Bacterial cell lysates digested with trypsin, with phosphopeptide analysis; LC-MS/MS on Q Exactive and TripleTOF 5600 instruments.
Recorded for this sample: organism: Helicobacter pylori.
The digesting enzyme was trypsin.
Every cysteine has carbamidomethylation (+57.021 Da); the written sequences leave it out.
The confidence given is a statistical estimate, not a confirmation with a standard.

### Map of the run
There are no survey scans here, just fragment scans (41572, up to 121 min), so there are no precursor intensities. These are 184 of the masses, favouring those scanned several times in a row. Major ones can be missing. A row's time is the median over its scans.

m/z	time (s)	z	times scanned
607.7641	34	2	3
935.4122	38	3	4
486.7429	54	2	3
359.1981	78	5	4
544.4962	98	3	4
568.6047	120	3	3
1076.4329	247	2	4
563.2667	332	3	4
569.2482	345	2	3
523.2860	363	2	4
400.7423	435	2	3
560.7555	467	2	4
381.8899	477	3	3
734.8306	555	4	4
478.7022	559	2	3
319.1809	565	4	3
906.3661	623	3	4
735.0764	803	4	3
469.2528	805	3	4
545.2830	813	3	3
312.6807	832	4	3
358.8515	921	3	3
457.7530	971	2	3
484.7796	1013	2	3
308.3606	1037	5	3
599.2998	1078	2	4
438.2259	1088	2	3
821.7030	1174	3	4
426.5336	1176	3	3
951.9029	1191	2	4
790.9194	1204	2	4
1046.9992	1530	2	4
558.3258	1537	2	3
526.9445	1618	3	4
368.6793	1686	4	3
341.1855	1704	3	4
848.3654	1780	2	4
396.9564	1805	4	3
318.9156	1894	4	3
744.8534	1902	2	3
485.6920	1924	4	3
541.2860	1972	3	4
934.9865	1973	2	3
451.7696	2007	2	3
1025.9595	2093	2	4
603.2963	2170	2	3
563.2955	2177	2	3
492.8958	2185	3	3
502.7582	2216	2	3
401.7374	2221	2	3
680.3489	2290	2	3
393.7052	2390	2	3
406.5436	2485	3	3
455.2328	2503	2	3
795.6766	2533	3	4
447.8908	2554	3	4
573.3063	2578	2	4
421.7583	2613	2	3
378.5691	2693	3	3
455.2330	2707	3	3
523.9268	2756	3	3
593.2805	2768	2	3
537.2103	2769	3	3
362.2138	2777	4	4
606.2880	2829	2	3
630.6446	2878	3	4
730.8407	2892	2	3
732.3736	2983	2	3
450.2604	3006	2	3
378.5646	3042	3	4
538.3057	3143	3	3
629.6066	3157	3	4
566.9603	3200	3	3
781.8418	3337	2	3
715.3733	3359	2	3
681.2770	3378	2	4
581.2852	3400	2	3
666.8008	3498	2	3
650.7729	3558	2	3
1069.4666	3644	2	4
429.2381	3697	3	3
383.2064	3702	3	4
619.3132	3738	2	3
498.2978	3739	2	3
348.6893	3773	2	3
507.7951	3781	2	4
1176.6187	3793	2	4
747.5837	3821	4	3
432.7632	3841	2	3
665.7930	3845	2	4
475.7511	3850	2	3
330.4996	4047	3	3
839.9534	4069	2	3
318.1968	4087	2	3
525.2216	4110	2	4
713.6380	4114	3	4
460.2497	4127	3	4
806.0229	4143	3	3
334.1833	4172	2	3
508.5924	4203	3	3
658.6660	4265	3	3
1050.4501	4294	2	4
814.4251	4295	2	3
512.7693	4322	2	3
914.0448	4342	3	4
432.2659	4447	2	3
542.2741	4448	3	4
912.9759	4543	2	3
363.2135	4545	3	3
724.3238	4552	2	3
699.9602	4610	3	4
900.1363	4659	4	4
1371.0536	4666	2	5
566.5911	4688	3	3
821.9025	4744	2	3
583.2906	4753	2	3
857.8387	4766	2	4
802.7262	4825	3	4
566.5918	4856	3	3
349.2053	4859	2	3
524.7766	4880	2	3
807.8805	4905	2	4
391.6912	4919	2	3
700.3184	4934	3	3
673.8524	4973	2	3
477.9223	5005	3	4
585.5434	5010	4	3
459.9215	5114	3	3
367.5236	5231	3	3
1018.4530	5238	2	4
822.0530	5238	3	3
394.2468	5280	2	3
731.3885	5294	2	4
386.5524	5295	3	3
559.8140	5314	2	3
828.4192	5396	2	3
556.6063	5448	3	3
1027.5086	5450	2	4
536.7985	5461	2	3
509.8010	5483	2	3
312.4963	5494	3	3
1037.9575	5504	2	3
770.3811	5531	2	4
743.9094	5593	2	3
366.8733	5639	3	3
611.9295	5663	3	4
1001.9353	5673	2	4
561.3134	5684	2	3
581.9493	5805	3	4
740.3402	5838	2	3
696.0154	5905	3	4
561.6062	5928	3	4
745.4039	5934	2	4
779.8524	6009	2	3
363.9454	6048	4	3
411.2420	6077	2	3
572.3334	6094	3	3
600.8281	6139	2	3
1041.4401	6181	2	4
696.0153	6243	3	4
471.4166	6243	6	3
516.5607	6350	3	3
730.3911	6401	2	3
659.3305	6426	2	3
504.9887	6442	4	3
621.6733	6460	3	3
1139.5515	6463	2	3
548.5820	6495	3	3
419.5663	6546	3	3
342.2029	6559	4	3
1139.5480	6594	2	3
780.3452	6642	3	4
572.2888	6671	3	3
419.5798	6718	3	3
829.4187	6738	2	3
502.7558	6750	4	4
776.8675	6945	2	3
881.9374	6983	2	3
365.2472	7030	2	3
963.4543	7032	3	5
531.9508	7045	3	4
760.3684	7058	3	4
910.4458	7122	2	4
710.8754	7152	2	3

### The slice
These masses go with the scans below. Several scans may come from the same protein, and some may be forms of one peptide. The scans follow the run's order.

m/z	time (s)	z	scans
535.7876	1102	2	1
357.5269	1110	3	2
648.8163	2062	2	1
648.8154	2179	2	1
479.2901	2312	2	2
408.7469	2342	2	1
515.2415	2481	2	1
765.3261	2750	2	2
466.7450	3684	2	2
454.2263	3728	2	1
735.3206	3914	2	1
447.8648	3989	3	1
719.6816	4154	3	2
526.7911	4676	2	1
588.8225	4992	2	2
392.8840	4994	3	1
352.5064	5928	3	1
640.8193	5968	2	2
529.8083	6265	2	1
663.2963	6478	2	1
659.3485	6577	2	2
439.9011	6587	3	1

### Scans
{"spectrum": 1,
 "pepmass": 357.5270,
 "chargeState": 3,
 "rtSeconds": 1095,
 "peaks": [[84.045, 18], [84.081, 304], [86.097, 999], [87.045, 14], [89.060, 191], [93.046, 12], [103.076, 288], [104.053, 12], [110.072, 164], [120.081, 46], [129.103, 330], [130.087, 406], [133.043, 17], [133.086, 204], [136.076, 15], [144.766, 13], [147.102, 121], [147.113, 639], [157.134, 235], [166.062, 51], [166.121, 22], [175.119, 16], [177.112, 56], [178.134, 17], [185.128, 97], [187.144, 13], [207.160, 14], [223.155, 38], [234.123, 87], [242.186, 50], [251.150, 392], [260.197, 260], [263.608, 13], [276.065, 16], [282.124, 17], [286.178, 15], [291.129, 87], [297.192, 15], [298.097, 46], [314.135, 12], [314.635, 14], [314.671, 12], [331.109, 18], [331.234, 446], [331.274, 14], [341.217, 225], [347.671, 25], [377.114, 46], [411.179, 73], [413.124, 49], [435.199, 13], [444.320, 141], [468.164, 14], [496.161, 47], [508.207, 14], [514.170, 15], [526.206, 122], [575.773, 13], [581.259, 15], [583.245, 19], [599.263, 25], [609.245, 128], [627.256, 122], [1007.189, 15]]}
Peptide: LHCDTLALK [0.99]
What each peak is:
84.08	immonium K-17
86.10	immonium L/I
110.07	immonium H
129.10	y1-18
130.09	y1-17
133.04	immonium C(cam)
147.11	y1
157.13	int LA-28
166.12	y3^2
185.13	int LA
223.16	a2
242.19	y2-18
251.15	b2
260.20	y2
263.61	b4^2
276.07	int CD
286.18	int TLA
298.10	int HC
314.14	b5^2
331.23	y3
377.11	int CDT
411.18	b3
413.12	int HCD
444.32	y4
514.17	int HCDT
526.21	b4
599.26	a5
609.25	b5-18
627.26	b5

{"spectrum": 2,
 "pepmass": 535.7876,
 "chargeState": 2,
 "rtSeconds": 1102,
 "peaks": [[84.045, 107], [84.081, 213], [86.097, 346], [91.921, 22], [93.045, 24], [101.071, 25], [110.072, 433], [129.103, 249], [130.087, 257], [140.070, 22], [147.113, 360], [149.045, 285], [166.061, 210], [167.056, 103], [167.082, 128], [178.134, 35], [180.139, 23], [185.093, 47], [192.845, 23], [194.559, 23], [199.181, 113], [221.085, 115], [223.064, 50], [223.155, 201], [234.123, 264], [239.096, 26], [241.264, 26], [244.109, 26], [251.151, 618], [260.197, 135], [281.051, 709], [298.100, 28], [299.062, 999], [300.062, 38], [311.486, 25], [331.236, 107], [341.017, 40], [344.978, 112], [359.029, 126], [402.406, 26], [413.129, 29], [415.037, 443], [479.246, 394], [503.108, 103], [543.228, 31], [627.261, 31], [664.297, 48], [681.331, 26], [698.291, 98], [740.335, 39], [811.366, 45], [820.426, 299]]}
The same neutral mass as scan 1, in a different charge state and at about the same time. The peaks in common include scan 1's b2, b5, y1, y2 and y3.
Peptide: LHCDTLALK [0.99]
What each peak is:
84.08	immonium K-17
86.10	immonium L/I
110.07	immonium H
129.10	y1-18
130.09	y1-17
147.11	y1
223.16	a2
251.15	b2
260.20	y2
331.24	y3
479.25	y8^2
627.26	b5
740.34	b6
820.43	y7

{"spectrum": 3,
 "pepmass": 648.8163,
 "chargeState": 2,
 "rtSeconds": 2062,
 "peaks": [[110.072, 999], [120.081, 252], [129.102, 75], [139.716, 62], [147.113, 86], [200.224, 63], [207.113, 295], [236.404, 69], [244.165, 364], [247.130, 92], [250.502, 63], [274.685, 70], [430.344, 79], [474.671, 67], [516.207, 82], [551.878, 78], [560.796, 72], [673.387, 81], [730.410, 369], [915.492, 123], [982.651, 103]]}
Peptide: SFM[Oxidation]NAGTLSGAPK [0.90]
What each peak is:
120.08	immonium F
129.10	y1-18
147.11	y1
207.11	a2
244.17	y2
673.39	y7
730.41	y8
915.49	y10

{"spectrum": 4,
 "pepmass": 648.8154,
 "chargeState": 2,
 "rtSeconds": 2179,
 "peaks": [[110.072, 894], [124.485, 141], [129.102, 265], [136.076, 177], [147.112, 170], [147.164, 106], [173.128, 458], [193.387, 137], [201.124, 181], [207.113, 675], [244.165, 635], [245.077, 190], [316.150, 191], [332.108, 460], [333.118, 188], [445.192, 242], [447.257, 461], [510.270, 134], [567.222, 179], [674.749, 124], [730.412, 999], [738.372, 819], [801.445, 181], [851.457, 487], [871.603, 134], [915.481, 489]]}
Same precursor as scan 3, but 2 min later. Shared peaks include that scan's y1, y2, y8 and y10.
Peptide: SFM[Oxidation]NAGTLSGAPK [0.90]
What each peak is:
129.10	y1-18
147.11	y1
207.11	a2
244.17	y2
567.22	b5
730.41	y8
801.45	y9
915.48	y10
Probable second peptide in the scan: LSDEIYQTQAK [z=2] - b2 201.12, b3 316.15, b4 445.19, y4 447.26, y6 738.37, y7 851.46

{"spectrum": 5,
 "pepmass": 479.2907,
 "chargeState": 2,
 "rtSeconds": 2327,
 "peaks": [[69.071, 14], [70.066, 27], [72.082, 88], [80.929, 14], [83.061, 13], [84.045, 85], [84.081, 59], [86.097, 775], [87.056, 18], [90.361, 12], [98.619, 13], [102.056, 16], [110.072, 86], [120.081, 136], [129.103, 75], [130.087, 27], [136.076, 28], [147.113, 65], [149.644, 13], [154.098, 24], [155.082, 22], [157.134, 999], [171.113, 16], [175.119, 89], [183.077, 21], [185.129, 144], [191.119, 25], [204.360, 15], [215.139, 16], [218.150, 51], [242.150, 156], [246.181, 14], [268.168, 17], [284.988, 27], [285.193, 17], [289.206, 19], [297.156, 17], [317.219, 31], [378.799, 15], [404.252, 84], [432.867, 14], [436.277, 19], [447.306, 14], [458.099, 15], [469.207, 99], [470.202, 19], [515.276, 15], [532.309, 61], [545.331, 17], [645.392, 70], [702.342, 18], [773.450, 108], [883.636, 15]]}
Peptide: AIGALQSVAK [0.99]
What each peak is:
72.08	immonium V
84.05	immonium Q-17
84.08	immonium K-17
86.10	immonium L/I
129.10	y1-18
130.09	y1-17
147.11	y1
157.13	a2
171.11	int IG
185.13	b2
218.15	y2
242.15	b3
317.22	y3
404.25	y4
532.31	y5
645.39	y6
773.45	y8

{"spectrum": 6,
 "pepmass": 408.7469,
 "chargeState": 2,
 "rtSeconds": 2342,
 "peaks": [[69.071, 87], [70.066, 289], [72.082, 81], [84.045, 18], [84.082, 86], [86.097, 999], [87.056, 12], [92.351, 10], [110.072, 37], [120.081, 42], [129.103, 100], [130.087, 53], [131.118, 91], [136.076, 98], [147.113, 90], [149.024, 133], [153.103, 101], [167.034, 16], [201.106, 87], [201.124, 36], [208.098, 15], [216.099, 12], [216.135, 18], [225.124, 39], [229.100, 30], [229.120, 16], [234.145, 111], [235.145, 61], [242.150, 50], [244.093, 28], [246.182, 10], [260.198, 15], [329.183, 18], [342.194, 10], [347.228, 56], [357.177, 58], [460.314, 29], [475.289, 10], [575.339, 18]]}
Peptide: IQDLLSK [0.75]
What each peak is:
84.05	immonium Q-17
84.08	immonium K-17
86.10	immonium L/I
129.10	y1-18
130.09	y1-17
147.11	y1
201.12	int LS
216.10	int QD-28
216.14	y2-18
225.12	b2-17
229.12	int DL
234.15	y2
242.15	b2
244.09	int QD
329.18	a3
347.23	y3
357.18	b3
460.31	y4
575.34	y5

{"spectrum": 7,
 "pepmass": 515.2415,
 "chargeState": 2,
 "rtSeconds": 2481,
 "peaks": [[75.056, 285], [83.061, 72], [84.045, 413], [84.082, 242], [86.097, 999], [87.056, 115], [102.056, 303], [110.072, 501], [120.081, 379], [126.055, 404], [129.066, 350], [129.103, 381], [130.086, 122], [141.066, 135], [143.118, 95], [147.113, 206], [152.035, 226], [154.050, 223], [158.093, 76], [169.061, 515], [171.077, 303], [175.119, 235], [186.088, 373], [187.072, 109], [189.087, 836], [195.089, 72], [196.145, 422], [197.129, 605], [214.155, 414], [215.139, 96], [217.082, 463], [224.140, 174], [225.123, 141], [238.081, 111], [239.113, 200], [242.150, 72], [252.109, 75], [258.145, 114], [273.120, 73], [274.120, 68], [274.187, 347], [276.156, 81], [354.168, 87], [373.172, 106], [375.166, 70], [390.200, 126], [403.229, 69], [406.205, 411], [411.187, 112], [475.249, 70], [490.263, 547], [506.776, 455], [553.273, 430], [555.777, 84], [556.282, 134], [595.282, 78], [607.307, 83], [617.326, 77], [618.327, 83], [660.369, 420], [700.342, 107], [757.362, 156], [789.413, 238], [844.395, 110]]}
Peptide: GQSGFFGSSR [0.99]
What each peak is:
84.05	immonium Q-17
120.08	immonium F
158.09	a2
169.06	b2-17
175.12	y1
186.09	b2
273.12	b3
406.21	y4
553.27	y5
700.34	y6
757.36	y7
844.40	y8

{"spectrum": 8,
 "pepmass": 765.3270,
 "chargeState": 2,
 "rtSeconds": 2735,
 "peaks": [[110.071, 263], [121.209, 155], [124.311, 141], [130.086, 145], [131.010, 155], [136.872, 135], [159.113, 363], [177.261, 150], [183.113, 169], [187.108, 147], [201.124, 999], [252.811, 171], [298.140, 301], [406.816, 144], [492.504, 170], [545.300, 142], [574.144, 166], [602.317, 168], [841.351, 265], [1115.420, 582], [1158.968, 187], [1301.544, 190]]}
Peptide: EVSVNCSDSEFEK [0.90]
What each peak is:
130.09	y1-17
159.11	int VS-28
187.11	int VS
201.12	a2
298.14	b3-18
841.35	y7
1115.42	y9
1301.54	y11

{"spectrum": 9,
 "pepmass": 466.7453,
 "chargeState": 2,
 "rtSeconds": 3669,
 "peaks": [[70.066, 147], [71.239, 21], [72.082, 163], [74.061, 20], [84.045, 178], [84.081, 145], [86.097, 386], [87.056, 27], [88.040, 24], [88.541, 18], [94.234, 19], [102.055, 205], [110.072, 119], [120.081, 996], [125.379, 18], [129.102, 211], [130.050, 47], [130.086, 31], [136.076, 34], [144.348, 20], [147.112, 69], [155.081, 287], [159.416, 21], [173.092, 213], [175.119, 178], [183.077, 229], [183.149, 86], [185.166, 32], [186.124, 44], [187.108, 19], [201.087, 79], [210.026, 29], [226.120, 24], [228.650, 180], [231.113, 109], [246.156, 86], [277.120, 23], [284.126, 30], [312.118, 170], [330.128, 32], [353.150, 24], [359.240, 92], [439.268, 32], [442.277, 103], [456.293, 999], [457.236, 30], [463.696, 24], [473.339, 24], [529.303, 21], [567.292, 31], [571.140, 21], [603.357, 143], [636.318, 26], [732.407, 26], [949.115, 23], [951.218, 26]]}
Peptide: EAEFPIAR [0.99]
What each peak is:
70.07	immonium P
84.05	immonium E-18
86.10	immonium L/I
102.06	a1
120.08	immonium F
173.09	a2
175.12	y1
183.08	b2-18
201.09	b2
228.65	y4^2
246.16	y2
277.12	int EF
312.12	b3-18
330.13	b3
359.24	y3
439.27	y4-17
456.29	y4
603.36	y5
732.41	y6

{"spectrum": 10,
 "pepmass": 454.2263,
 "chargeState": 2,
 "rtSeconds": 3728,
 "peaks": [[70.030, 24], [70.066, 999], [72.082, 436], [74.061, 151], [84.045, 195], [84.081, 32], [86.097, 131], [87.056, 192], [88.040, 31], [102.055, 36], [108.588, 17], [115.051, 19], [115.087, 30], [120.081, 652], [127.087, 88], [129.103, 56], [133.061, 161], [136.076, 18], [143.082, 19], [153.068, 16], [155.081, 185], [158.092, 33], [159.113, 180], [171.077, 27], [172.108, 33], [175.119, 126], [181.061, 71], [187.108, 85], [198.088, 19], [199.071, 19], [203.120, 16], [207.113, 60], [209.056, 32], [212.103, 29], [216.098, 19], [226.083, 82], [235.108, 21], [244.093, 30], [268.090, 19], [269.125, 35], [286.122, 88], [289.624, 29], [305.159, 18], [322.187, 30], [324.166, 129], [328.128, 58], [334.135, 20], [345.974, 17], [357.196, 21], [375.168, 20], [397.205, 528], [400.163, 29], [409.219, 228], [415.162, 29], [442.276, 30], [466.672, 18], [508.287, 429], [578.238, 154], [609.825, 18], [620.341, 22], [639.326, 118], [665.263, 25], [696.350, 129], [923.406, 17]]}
Peptide: GGPGMVSFR [0.99]
What each peak is:
70.07	immonium P
72.08	immonium V
87.06	a2
115.05	b2
120.08	immonium F
127.09	int GP-28
155.08	int GP
158.09	y1-17
159.11	int VS-28
175.12	y1
187.11	int VS
207.11	int SF-28
212.10	b3
235.11	int SF
269.13	b4
286.12	int PGM
305.16	y2-17
322.19	y2
375.17	int GMVS
397.21	y7^2
400.16	b5
409.22	y3
508.29	y4
639.33	y5
696.35	y6

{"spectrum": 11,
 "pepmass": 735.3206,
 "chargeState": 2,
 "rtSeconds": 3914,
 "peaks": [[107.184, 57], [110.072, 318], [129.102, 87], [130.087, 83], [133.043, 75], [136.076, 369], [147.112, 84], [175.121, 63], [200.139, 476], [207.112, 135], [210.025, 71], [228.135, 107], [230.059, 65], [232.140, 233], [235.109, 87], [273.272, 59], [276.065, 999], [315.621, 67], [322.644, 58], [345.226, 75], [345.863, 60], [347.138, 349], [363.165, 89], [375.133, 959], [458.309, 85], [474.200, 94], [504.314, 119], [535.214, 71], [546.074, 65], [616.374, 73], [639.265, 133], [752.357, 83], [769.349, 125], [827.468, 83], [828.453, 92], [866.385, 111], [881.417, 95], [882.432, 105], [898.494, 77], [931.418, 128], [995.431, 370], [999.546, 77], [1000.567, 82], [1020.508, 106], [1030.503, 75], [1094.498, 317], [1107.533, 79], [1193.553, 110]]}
Peptide: CDVVENIDEM[Oxidation]TK via the M+1 peak [0.99]
What each peak is:
129.10	y1-18
130.09	y1-17
133.04	a1
147.11	y1
200.14	int NI-28
228.14	int NI
276.07	b2
347.14	a3
375.13	b3
474.20	b4
639.27	y5
752.36	y6
866.39	y7
995.43	y8
1030.50	y9-64
1094.50	y9
1193.55	y10

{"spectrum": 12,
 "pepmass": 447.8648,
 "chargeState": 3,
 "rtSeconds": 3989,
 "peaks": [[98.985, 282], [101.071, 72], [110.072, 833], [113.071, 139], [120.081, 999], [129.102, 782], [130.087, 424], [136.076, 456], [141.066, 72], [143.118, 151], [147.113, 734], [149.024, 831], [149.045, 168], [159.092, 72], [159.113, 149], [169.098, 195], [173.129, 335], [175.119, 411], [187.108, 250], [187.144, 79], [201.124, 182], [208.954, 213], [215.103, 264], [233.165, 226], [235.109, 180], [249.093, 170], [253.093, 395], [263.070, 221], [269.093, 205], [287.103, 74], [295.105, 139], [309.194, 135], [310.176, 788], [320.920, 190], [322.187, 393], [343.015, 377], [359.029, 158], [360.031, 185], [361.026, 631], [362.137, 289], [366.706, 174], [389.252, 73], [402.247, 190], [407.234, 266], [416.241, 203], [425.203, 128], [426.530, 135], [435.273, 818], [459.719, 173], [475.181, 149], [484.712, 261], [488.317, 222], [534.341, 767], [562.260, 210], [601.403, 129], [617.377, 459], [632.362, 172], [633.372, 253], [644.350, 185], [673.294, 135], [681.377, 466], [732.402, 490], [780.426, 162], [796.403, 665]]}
Peptide: M[Oxidation]EFDLQHDYK [0.99]
What each peak is:
101.07	immonium Q
110.07	immonium H
120.08	immonium F
129.10	y1-18
130.09	y1-17
136.08	immonium Y
147.11	y1
249.09	a2
310.18	y2
425.20	y3
426.53	p-64^3
459.72	y7^2
475.18	b4-64
562.26	y4
673.29	y5-17
Probable second peptide in the scan: VDM[Oxidation]VIFR [z=2] - y1 175.12, b2 215.10, y2 322.19, b3 362.14, y3 435.27, y4 534.34, y5 681.38, y6 796.40

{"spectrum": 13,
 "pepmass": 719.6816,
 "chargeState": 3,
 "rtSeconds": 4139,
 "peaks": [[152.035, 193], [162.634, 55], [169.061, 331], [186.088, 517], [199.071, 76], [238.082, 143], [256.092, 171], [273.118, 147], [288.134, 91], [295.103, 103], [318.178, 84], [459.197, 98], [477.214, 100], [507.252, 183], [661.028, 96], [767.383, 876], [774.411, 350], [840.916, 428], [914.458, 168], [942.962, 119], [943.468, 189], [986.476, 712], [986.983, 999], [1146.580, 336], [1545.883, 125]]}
Peptide: GQSGFFGSSRPTSSPAVSSGTR [0.90]
What each peak is:
169.06	b2-17
186.09	b2
256.09	b3-17
273.12	b3
459.20	b5-18
477.21	b5
507.25	y5
767.38	y16^2
774.41	y8
840.92	y17^2
914.46	y18^2
942.96	y19^2
943.47	y19^2 13C
986.48	y20^2
986.98	y20^2 13C
1146.58	y12

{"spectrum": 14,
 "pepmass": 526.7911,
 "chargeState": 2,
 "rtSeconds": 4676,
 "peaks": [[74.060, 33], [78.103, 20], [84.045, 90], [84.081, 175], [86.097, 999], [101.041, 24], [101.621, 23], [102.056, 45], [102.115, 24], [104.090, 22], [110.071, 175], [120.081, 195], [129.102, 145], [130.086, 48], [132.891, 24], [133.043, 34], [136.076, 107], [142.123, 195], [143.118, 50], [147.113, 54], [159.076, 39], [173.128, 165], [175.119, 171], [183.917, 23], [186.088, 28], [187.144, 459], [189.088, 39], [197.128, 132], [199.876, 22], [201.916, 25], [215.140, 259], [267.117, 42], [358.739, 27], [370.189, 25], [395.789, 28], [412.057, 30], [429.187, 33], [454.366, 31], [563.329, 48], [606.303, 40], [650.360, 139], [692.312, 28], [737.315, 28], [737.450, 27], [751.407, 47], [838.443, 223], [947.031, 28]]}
Peptide: ITSTSFLQR [0.85]
What each peak is:
74.06	immonium T
84.05	immonium Q-17
86.10	immonium L/I
120.08	immonium F
175.12	y1
187.14	a2
189.09	int TS
197.13	b2-18
215.14	b2
563.33	y4
650.36	y5
751.41	y6
838.44	y7

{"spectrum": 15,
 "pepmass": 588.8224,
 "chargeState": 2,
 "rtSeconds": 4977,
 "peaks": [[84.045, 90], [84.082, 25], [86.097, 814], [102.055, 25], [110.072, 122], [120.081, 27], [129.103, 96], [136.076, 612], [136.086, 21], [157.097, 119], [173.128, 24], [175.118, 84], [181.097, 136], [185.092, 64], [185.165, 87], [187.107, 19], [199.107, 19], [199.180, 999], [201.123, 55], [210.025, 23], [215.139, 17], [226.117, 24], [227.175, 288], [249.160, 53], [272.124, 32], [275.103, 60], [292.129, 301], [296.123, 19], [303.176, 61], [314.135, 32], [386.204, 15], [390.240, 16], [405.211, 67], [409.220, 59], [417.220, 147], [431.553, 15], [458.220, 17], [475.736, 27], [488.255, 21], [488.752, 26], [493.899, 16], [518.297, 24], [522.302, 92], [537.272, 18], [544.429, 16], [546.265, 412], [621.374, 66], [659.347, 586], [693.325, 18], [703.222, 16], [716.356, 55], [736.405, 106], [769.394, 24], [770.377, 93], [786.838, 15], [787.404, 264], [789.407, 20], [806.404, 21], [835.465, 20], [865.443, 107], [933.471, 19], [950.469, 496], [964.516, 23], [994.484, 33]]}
Peptide: LIYQLENQR [0.99]
What each peak is:
84.05	immonium E-18
86.10	immonium L/I
102.06	immonium E
136.08	immonium Y
175.12	y1
199.18	a2
227.18	b2
292.13	int YQ
303.18	y2
390.24	b3
405.21	int IYQ
417.22	y3
475.74	y7^2
518.30	b4
546.27	y4
659.35	y5
769.39	y6-18
770.38	y6-17
787.40	y6
950.47	y7
Probable second peptide in the scan: SPEEDVIAYR [z=2] - b2 185.09, b3 314.14, y3 409.22, y4 522.30, y5 621.37, y7 865.44, y8 994.48

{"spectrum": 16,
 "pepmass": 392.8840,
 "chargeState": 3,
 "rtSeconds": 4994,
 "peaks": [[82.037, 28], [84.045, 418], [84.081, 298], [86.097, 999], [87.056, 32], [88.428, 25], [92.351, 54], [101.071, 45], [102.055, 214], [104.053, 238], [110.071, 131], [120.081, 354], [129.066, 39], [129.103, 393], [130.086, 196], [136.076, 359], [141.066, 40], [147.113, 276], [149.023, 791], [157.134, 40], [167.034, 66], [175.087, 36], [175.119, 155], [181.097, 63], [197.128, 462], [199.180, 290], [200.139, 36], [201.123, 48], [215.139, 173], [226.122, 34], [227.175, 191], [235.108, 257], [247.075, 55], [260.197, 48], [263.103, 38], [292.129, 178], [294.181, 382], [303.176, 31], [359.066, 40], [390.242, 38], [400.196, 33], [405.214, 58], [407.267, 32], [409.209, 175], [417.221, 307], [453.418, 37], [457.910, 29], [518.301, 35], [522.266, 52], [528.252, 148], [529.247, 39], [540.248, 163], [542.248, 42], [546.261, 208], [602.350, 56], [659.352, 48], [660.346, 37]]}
Same neutral mass as scan 15, in a different charge state and at about the same time. Shared peaks include scan 15's b2, b3, b4, y1, y2, y3, y4 and y5.
Peptide: LIYQLENQR [0.99]
What each peak is:
84.05	immonium E-18
86.10	immonium L/I
87.06	immonium N
101.07	immonium Q
102.06	immonium E
136.08	immonium Y
175.12	y1
199.18	a2
227.18	b2
303.18	y2
390.24	b3
400.20	y3-17
405.21	int IYQ
417.22	y3
518.30	b4
528.25	y4-18
546.26	y4
659.35	y5

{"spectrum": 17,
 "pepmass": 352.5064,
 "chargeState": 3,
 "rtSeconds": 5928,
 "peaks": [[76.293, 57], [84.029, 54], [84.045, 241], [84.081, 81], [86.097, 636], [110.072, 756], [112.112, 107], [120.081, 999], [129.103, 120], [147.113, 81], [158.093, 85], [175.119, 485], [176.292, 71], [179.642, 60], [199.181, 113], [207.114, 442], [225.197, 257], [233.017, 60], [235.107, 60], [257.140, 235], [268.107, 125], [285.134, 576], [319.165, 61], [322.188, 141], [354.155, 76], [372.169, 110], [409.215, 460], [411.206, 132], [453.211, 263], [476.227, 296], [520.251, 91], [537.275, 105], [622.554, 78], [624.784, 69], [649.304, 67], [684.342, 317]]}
Peptide: no confident match

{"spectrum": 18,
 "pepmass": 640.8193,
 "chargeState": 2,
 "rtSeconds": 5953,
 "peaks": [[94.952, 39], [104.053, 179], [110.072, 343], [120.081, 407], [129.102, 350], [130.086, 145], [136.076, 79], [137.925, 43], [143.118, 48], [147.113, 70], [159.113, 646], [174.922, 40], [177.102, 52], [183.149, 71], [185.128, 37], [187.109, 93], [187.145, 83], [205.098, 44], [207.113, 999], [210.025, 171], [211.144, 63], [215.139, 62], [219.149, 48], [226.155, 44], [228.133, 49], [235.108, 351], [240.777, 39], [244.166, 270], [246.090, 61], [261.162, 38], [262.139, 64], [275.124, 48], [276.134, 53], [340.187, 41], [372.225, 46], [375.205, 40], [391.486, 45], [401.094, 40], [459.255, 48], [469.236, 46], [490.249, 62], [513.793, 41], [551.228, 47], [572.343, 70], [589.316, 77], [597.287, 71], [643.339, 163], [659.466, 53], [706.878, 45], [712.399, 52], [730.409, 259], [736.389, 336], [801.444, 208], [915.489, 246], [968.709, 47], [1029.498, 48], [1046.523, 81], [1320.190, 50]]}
Against scan 4, the neutral mass is about 15.99 Da lighter. The peaks in common include that scan's y1, y2, y8, y9 and y10. Shifted by that mass: scan 4's b5 to 551.23.
Peptide: SFMNAGTLSGAPK [0.99]
What each peak is:
104.05	immonium M
120.08	immonium F
129.10	y1-18
130.09	y1-17
147.11	y1
187.15	int TL-28
207.11	a2
215.14	int TL
226.16	y2-18
235.11	b2
244.17	y2
246.09	int MN
372.23	y4
459.26	y5
551.23	b5
572.34	y6
712.40	y8-18
730.41	y8
801.44	y9
915.49	y10
1029.50	y11-17
1046.52	y11

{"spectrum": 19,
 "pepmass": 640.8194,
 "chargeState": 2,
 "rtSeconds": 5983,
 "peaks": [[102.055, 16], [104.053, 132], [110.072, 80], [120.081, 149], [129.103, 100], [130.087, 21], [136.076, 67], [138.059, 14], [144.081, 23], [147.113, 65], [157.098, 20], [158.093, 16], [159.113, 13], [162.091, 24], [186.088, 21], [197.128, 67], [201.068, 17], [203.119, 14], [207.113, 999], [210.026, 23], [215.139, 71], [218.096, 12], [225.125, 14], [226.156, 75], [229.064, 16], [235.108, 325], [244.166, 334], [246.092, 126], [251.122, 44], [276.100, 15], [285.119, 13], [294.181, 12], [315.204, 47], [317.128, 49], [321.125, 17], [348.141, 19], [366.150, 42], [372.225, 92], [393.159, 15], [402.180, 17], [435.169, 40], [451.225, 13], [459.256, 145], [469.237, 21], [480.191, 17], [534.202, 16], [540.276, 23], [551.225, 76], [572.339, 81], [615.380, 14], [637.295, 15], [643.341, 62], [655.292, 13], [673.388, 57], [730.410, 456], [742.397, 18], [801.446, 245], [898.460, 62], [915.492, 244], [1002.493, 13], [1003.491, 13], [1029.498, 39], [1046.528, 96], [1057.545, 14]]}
Same precursor as scan 18. Shared peaks include that scan's y2, y4, y5, y6, y8, y9, y10 and y11.
Peptide: SFMNAGTLSGAPK [0.99]
What each peak is:
104.05	immonium M
120.08	immonium F
129.10	y1-18
130.09	y1-17
147.11	y1
158.09	int NA-28
186.09	int NA
197.13	int TL-18
207.11	a2
215.14	int TL
218.10	int MN-28
226.16	y2-18
235.11	b2
244.17	y2
246.09	int MN
315.20	y3
317.13	int MNA
348.14	b3-18
366.15	b3
372.23	y4
393.16	int FMN
459.26	y5
480.19	b4
534.20	b5-17
551.23	b5
572.34	y6
673.39	y7
730.41	y8
801.45	y9
898.46	y10-17
915.49	y10
1029.50	y11-17
1046.53	y11

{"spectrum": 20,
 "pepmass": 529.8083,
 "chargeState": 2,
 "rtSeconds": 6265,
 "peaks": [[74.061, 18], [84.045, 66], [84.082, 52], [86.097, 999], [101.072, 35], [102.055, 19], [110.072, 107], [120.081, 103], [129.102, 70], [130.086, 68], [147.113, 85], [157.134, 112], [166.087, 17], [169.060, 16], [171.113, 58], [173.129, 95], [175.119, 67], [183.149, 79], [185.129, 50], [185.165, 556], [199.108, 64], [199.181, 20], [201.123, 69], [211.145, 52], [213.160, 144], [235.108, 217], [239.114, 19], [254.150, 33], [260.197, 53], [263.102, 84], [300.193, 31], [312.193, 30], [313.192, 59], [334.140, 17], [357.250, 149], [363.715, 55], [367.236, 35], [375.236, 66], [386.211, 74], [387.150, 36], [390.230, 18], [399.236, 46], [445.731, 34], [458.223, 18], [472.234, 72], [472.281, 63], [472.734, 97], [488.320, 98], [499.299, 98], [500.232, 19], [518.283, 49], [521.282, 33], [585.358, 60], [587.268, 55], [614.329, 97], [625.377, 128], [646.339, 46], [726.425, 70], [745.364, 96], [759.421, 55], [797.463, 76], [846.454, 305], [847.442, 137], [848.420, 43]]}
Peptide: VLSLQEEIK [0.99]
What each peak is:
84.05	immonium E-18
84.08	immonium K-17
86.10	immonium L/I
101.07	immonium Q
102.06	immonium E
129.10	y1-18
130.09	y1-17
147.11	y1
173.13	int LS-28
185.17	a2
201.12	int LS
213.16	b2
260.20	y2
300.19	b3
387.15	int QEE
458.22	int SLQE
500.23	int LQEE
518.28	y4
646.34	y5
759.42	y6
846.45	y7
Probable second peptide in the scan: LPTMDIGGPR [z=2] - y1 175.12, b2 211.15, b3 312.19, y4 386.21, y5 499.30, y6 614.33, y7 745.36

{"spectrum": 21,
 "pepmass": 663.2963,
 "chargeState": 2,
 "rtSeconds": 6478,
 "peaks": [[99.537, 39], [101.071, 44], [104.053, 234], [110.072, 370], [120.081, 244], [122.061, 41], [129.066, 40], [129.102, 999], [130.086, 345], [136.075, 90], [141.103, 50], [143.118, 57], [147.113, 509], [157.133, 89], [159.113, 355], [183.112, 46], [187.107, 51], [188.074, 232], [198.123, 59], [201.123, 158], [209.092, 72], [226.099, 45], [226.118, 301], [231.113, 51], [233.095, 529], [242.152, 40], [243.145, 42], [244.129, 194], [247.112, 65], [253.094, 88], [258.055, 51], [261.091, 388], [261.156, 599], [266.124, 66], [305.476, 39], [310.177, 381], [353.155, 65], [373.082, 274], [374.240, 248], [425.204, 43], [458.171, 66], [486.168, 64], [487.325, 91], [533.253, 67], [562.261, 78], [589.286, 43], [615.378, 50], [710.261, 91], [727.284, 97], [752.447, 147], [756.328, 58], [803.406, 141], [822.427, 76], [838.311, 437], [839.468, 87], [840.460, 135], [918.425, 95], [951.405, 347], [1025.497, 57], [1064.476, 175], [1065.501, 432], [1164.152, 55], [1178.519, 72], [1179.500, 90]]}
Compared with scan 12, the neutral mass is about 15.99 Da lighter. Shared peaks include scan 12's y1, y2, y3 and y4.
Peptide: MEFDLQHDYK [0.99]
What each peak is:
101.07	immonium Q
104.05	immonium M
110.07	immonium H
120.08	immonium F
129.10	y1-18
130.09	y1-17
136.08	immonium Y
147.11	y1
233.10	a2
261.09	b2
310.18	y2
425.20	y3
533.25	y8^2
562.26	y4
803.41	y6
918.43	y7
1065.50	y8

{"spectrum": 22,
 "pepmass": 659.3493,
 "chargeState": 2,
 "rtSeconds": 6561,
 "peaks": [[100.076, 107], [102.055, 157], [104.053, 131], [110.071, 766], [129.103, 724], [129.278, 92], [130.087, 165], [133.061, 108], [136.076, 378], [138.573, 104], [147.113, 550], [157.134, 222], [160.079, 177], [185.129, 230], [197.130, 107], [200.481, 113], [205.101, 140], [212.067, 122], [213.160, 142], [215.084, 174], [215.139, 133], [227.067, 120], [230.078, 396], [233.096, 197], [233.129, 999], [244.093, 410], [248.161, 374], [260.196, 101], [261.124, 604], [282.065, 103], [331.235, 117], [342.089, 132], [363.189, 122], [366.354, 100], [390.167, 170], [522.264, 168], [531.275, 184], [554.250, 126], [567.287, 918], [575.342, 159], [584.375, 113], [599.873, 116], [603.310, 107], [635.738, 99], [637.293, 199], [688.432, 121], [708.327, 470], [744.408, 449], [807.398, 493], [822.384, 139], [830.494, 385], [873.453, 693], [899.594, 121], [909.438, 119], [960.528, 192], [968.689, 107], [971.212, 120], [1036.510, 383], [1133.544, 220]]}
Peptide: LAPYECGPVALK [0.99]
What each peak is:
102.06	immonium E
129.10	y1-18
130.09	y1-17
136.08	immonium Y
147.11	y1
157.13	a2
185.13	b2
260.20	y2
331.24	y3
390.17	int PYE
567.29	y10^2
584.38	y6
744.41	y7
873.45	y8
1036.51	y9

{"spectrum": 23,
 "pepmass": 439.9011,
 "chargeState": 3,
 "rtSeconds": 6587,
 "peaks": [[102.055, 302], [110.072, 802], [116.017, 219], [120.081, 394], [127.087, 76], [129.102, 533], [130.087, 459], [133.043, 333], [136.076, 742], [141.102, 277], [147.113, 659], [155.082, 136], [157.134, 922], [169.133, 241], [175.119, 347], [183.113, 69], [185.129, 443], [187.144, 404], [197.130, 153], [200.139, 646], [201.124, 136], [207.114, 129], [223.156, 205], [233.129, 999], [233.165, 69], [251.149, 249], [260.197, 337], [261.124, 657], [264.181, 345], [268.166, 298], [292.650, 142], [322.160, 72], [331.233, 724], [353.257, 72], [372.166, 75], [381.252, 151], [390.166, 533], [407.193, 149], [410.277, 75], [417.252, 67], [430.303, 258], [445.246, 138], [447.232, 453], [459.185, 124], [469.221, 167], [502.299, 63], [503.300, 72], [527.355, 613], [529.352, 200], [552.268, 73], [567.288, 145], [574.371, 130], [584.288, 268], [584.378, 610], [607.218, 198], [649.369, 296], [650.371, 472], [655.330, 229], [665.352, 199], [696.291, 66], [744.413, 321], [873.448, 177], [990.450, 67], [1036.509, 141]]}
Same neutral mass as scan 22, in a different charge state and at about the same time. Recurring here: scan 22's y1, y2, y3, y6, y7, y8, y9 and y10^2.
Peptide: LAPYECGPVALK [0.99]
What each peak is:
102.06	immonium E
129.10	y1-18
130.09	y1-17
133.04	immonium C(cam)
136.08	immonium Y
147.11	y1
157.13	a2
185.13	b2
260.20	y2
264.18	y5^2
268.17	int PVA
331.23	y3
381.25	int PVAL
390.17	int PYE
417.25	a4
430.30	y4
445.25	b4
527.36	y5
567.29	y10^2
584.38	y6
607.22	int PYECG
744.41	y7
873.45	y8
1036.51	y9

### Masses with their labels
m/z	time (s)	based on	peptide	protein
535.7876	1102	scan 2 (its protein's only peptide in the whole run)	LHCDTLALK	Oxidoreductase (A0ABD4B4F4) (rests on one peptide)
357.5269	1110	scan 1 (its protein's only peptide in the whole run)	LHCDTLALK	Oxidoreductase (A0ABD4B4F4) (rests on one peptide)
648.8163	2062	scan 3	SFM[Oxidation]NAGTLSGAPK	trpE
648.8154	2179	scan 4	SFM[Oxidation]NAGTLSGAPK	trpE
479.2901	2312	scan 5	AIGALQSVAK	ftsK
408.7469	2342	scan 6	IQDLLSK (uncertain)	ftsK, if the peptide is right
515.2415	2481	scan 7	GQSGFFGSSR	HP_0232 (or a close relative)
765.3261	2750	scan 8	EVSVNCSDSEFEK	a variant or close relative of trpE
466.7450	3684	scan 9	EAEFPIAR	ftsK
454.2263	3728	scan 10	GGPGMVSFR	obg
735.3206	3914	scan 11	CDVVENIDEM[Oxidation]TK via the M+1 peak	obg
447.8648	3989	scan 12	M[Oxidation]EFDLQHDYK	trpE
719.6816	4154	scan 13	GQSGFFGSSRPTSSPAVSSGTR	HP_0232
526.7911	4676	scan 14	ITSTSFLQR	ftsK
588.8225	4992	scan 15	LIYQLENQR	trpE
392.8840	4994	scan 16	LIYQLENQR	trpE
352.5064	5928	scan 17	unknown	-
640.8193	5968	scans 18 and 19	SFMNAGTLSGAPK	trpE
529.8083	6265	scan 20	VLSLQEEIK	trpE
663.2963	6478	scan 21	MEFDLQHDYK	trpE
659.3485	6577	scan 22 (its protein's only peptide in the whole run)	LAPYECGPVALK	NADH-quinone oxidoreductase subunit (A0ABD6HJ51) (rests on one peptide)
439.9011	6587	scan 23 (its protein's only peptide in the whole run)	LAPYECGPVALK	NADH-quinone oxidoreductase subunit (A0ABD6HJ51) (rests on one peptide)

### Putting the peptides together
- Scans 3, 4, 8, 12, 15, 16, 18, 19, 20 and 21: 5 peptides of Anthranilate synthase component 1 (trpE, O25869) or of its close relatives.
- Scans 5, 9 and 14: 3 peptides of DNA translocase FtsK (ftsK, O25722). These scans cover residues 607-616, 668-675 and 813-821 of its 858 residues. Scan 6 may belong here too.
- Scans 7 and 13: 2 peptides of UPF0323 lipoprotein HP_0232 (HP_0232, O25018). These scans cover residues 190-211 of its 215 residues. 1 of the peptides could also come from a close relative.
- Scans 10 and 11: 2 peptides of GTPase Obg (obg, O25074). These scans cover residues 15-23 and 281-292 of its 360 residues.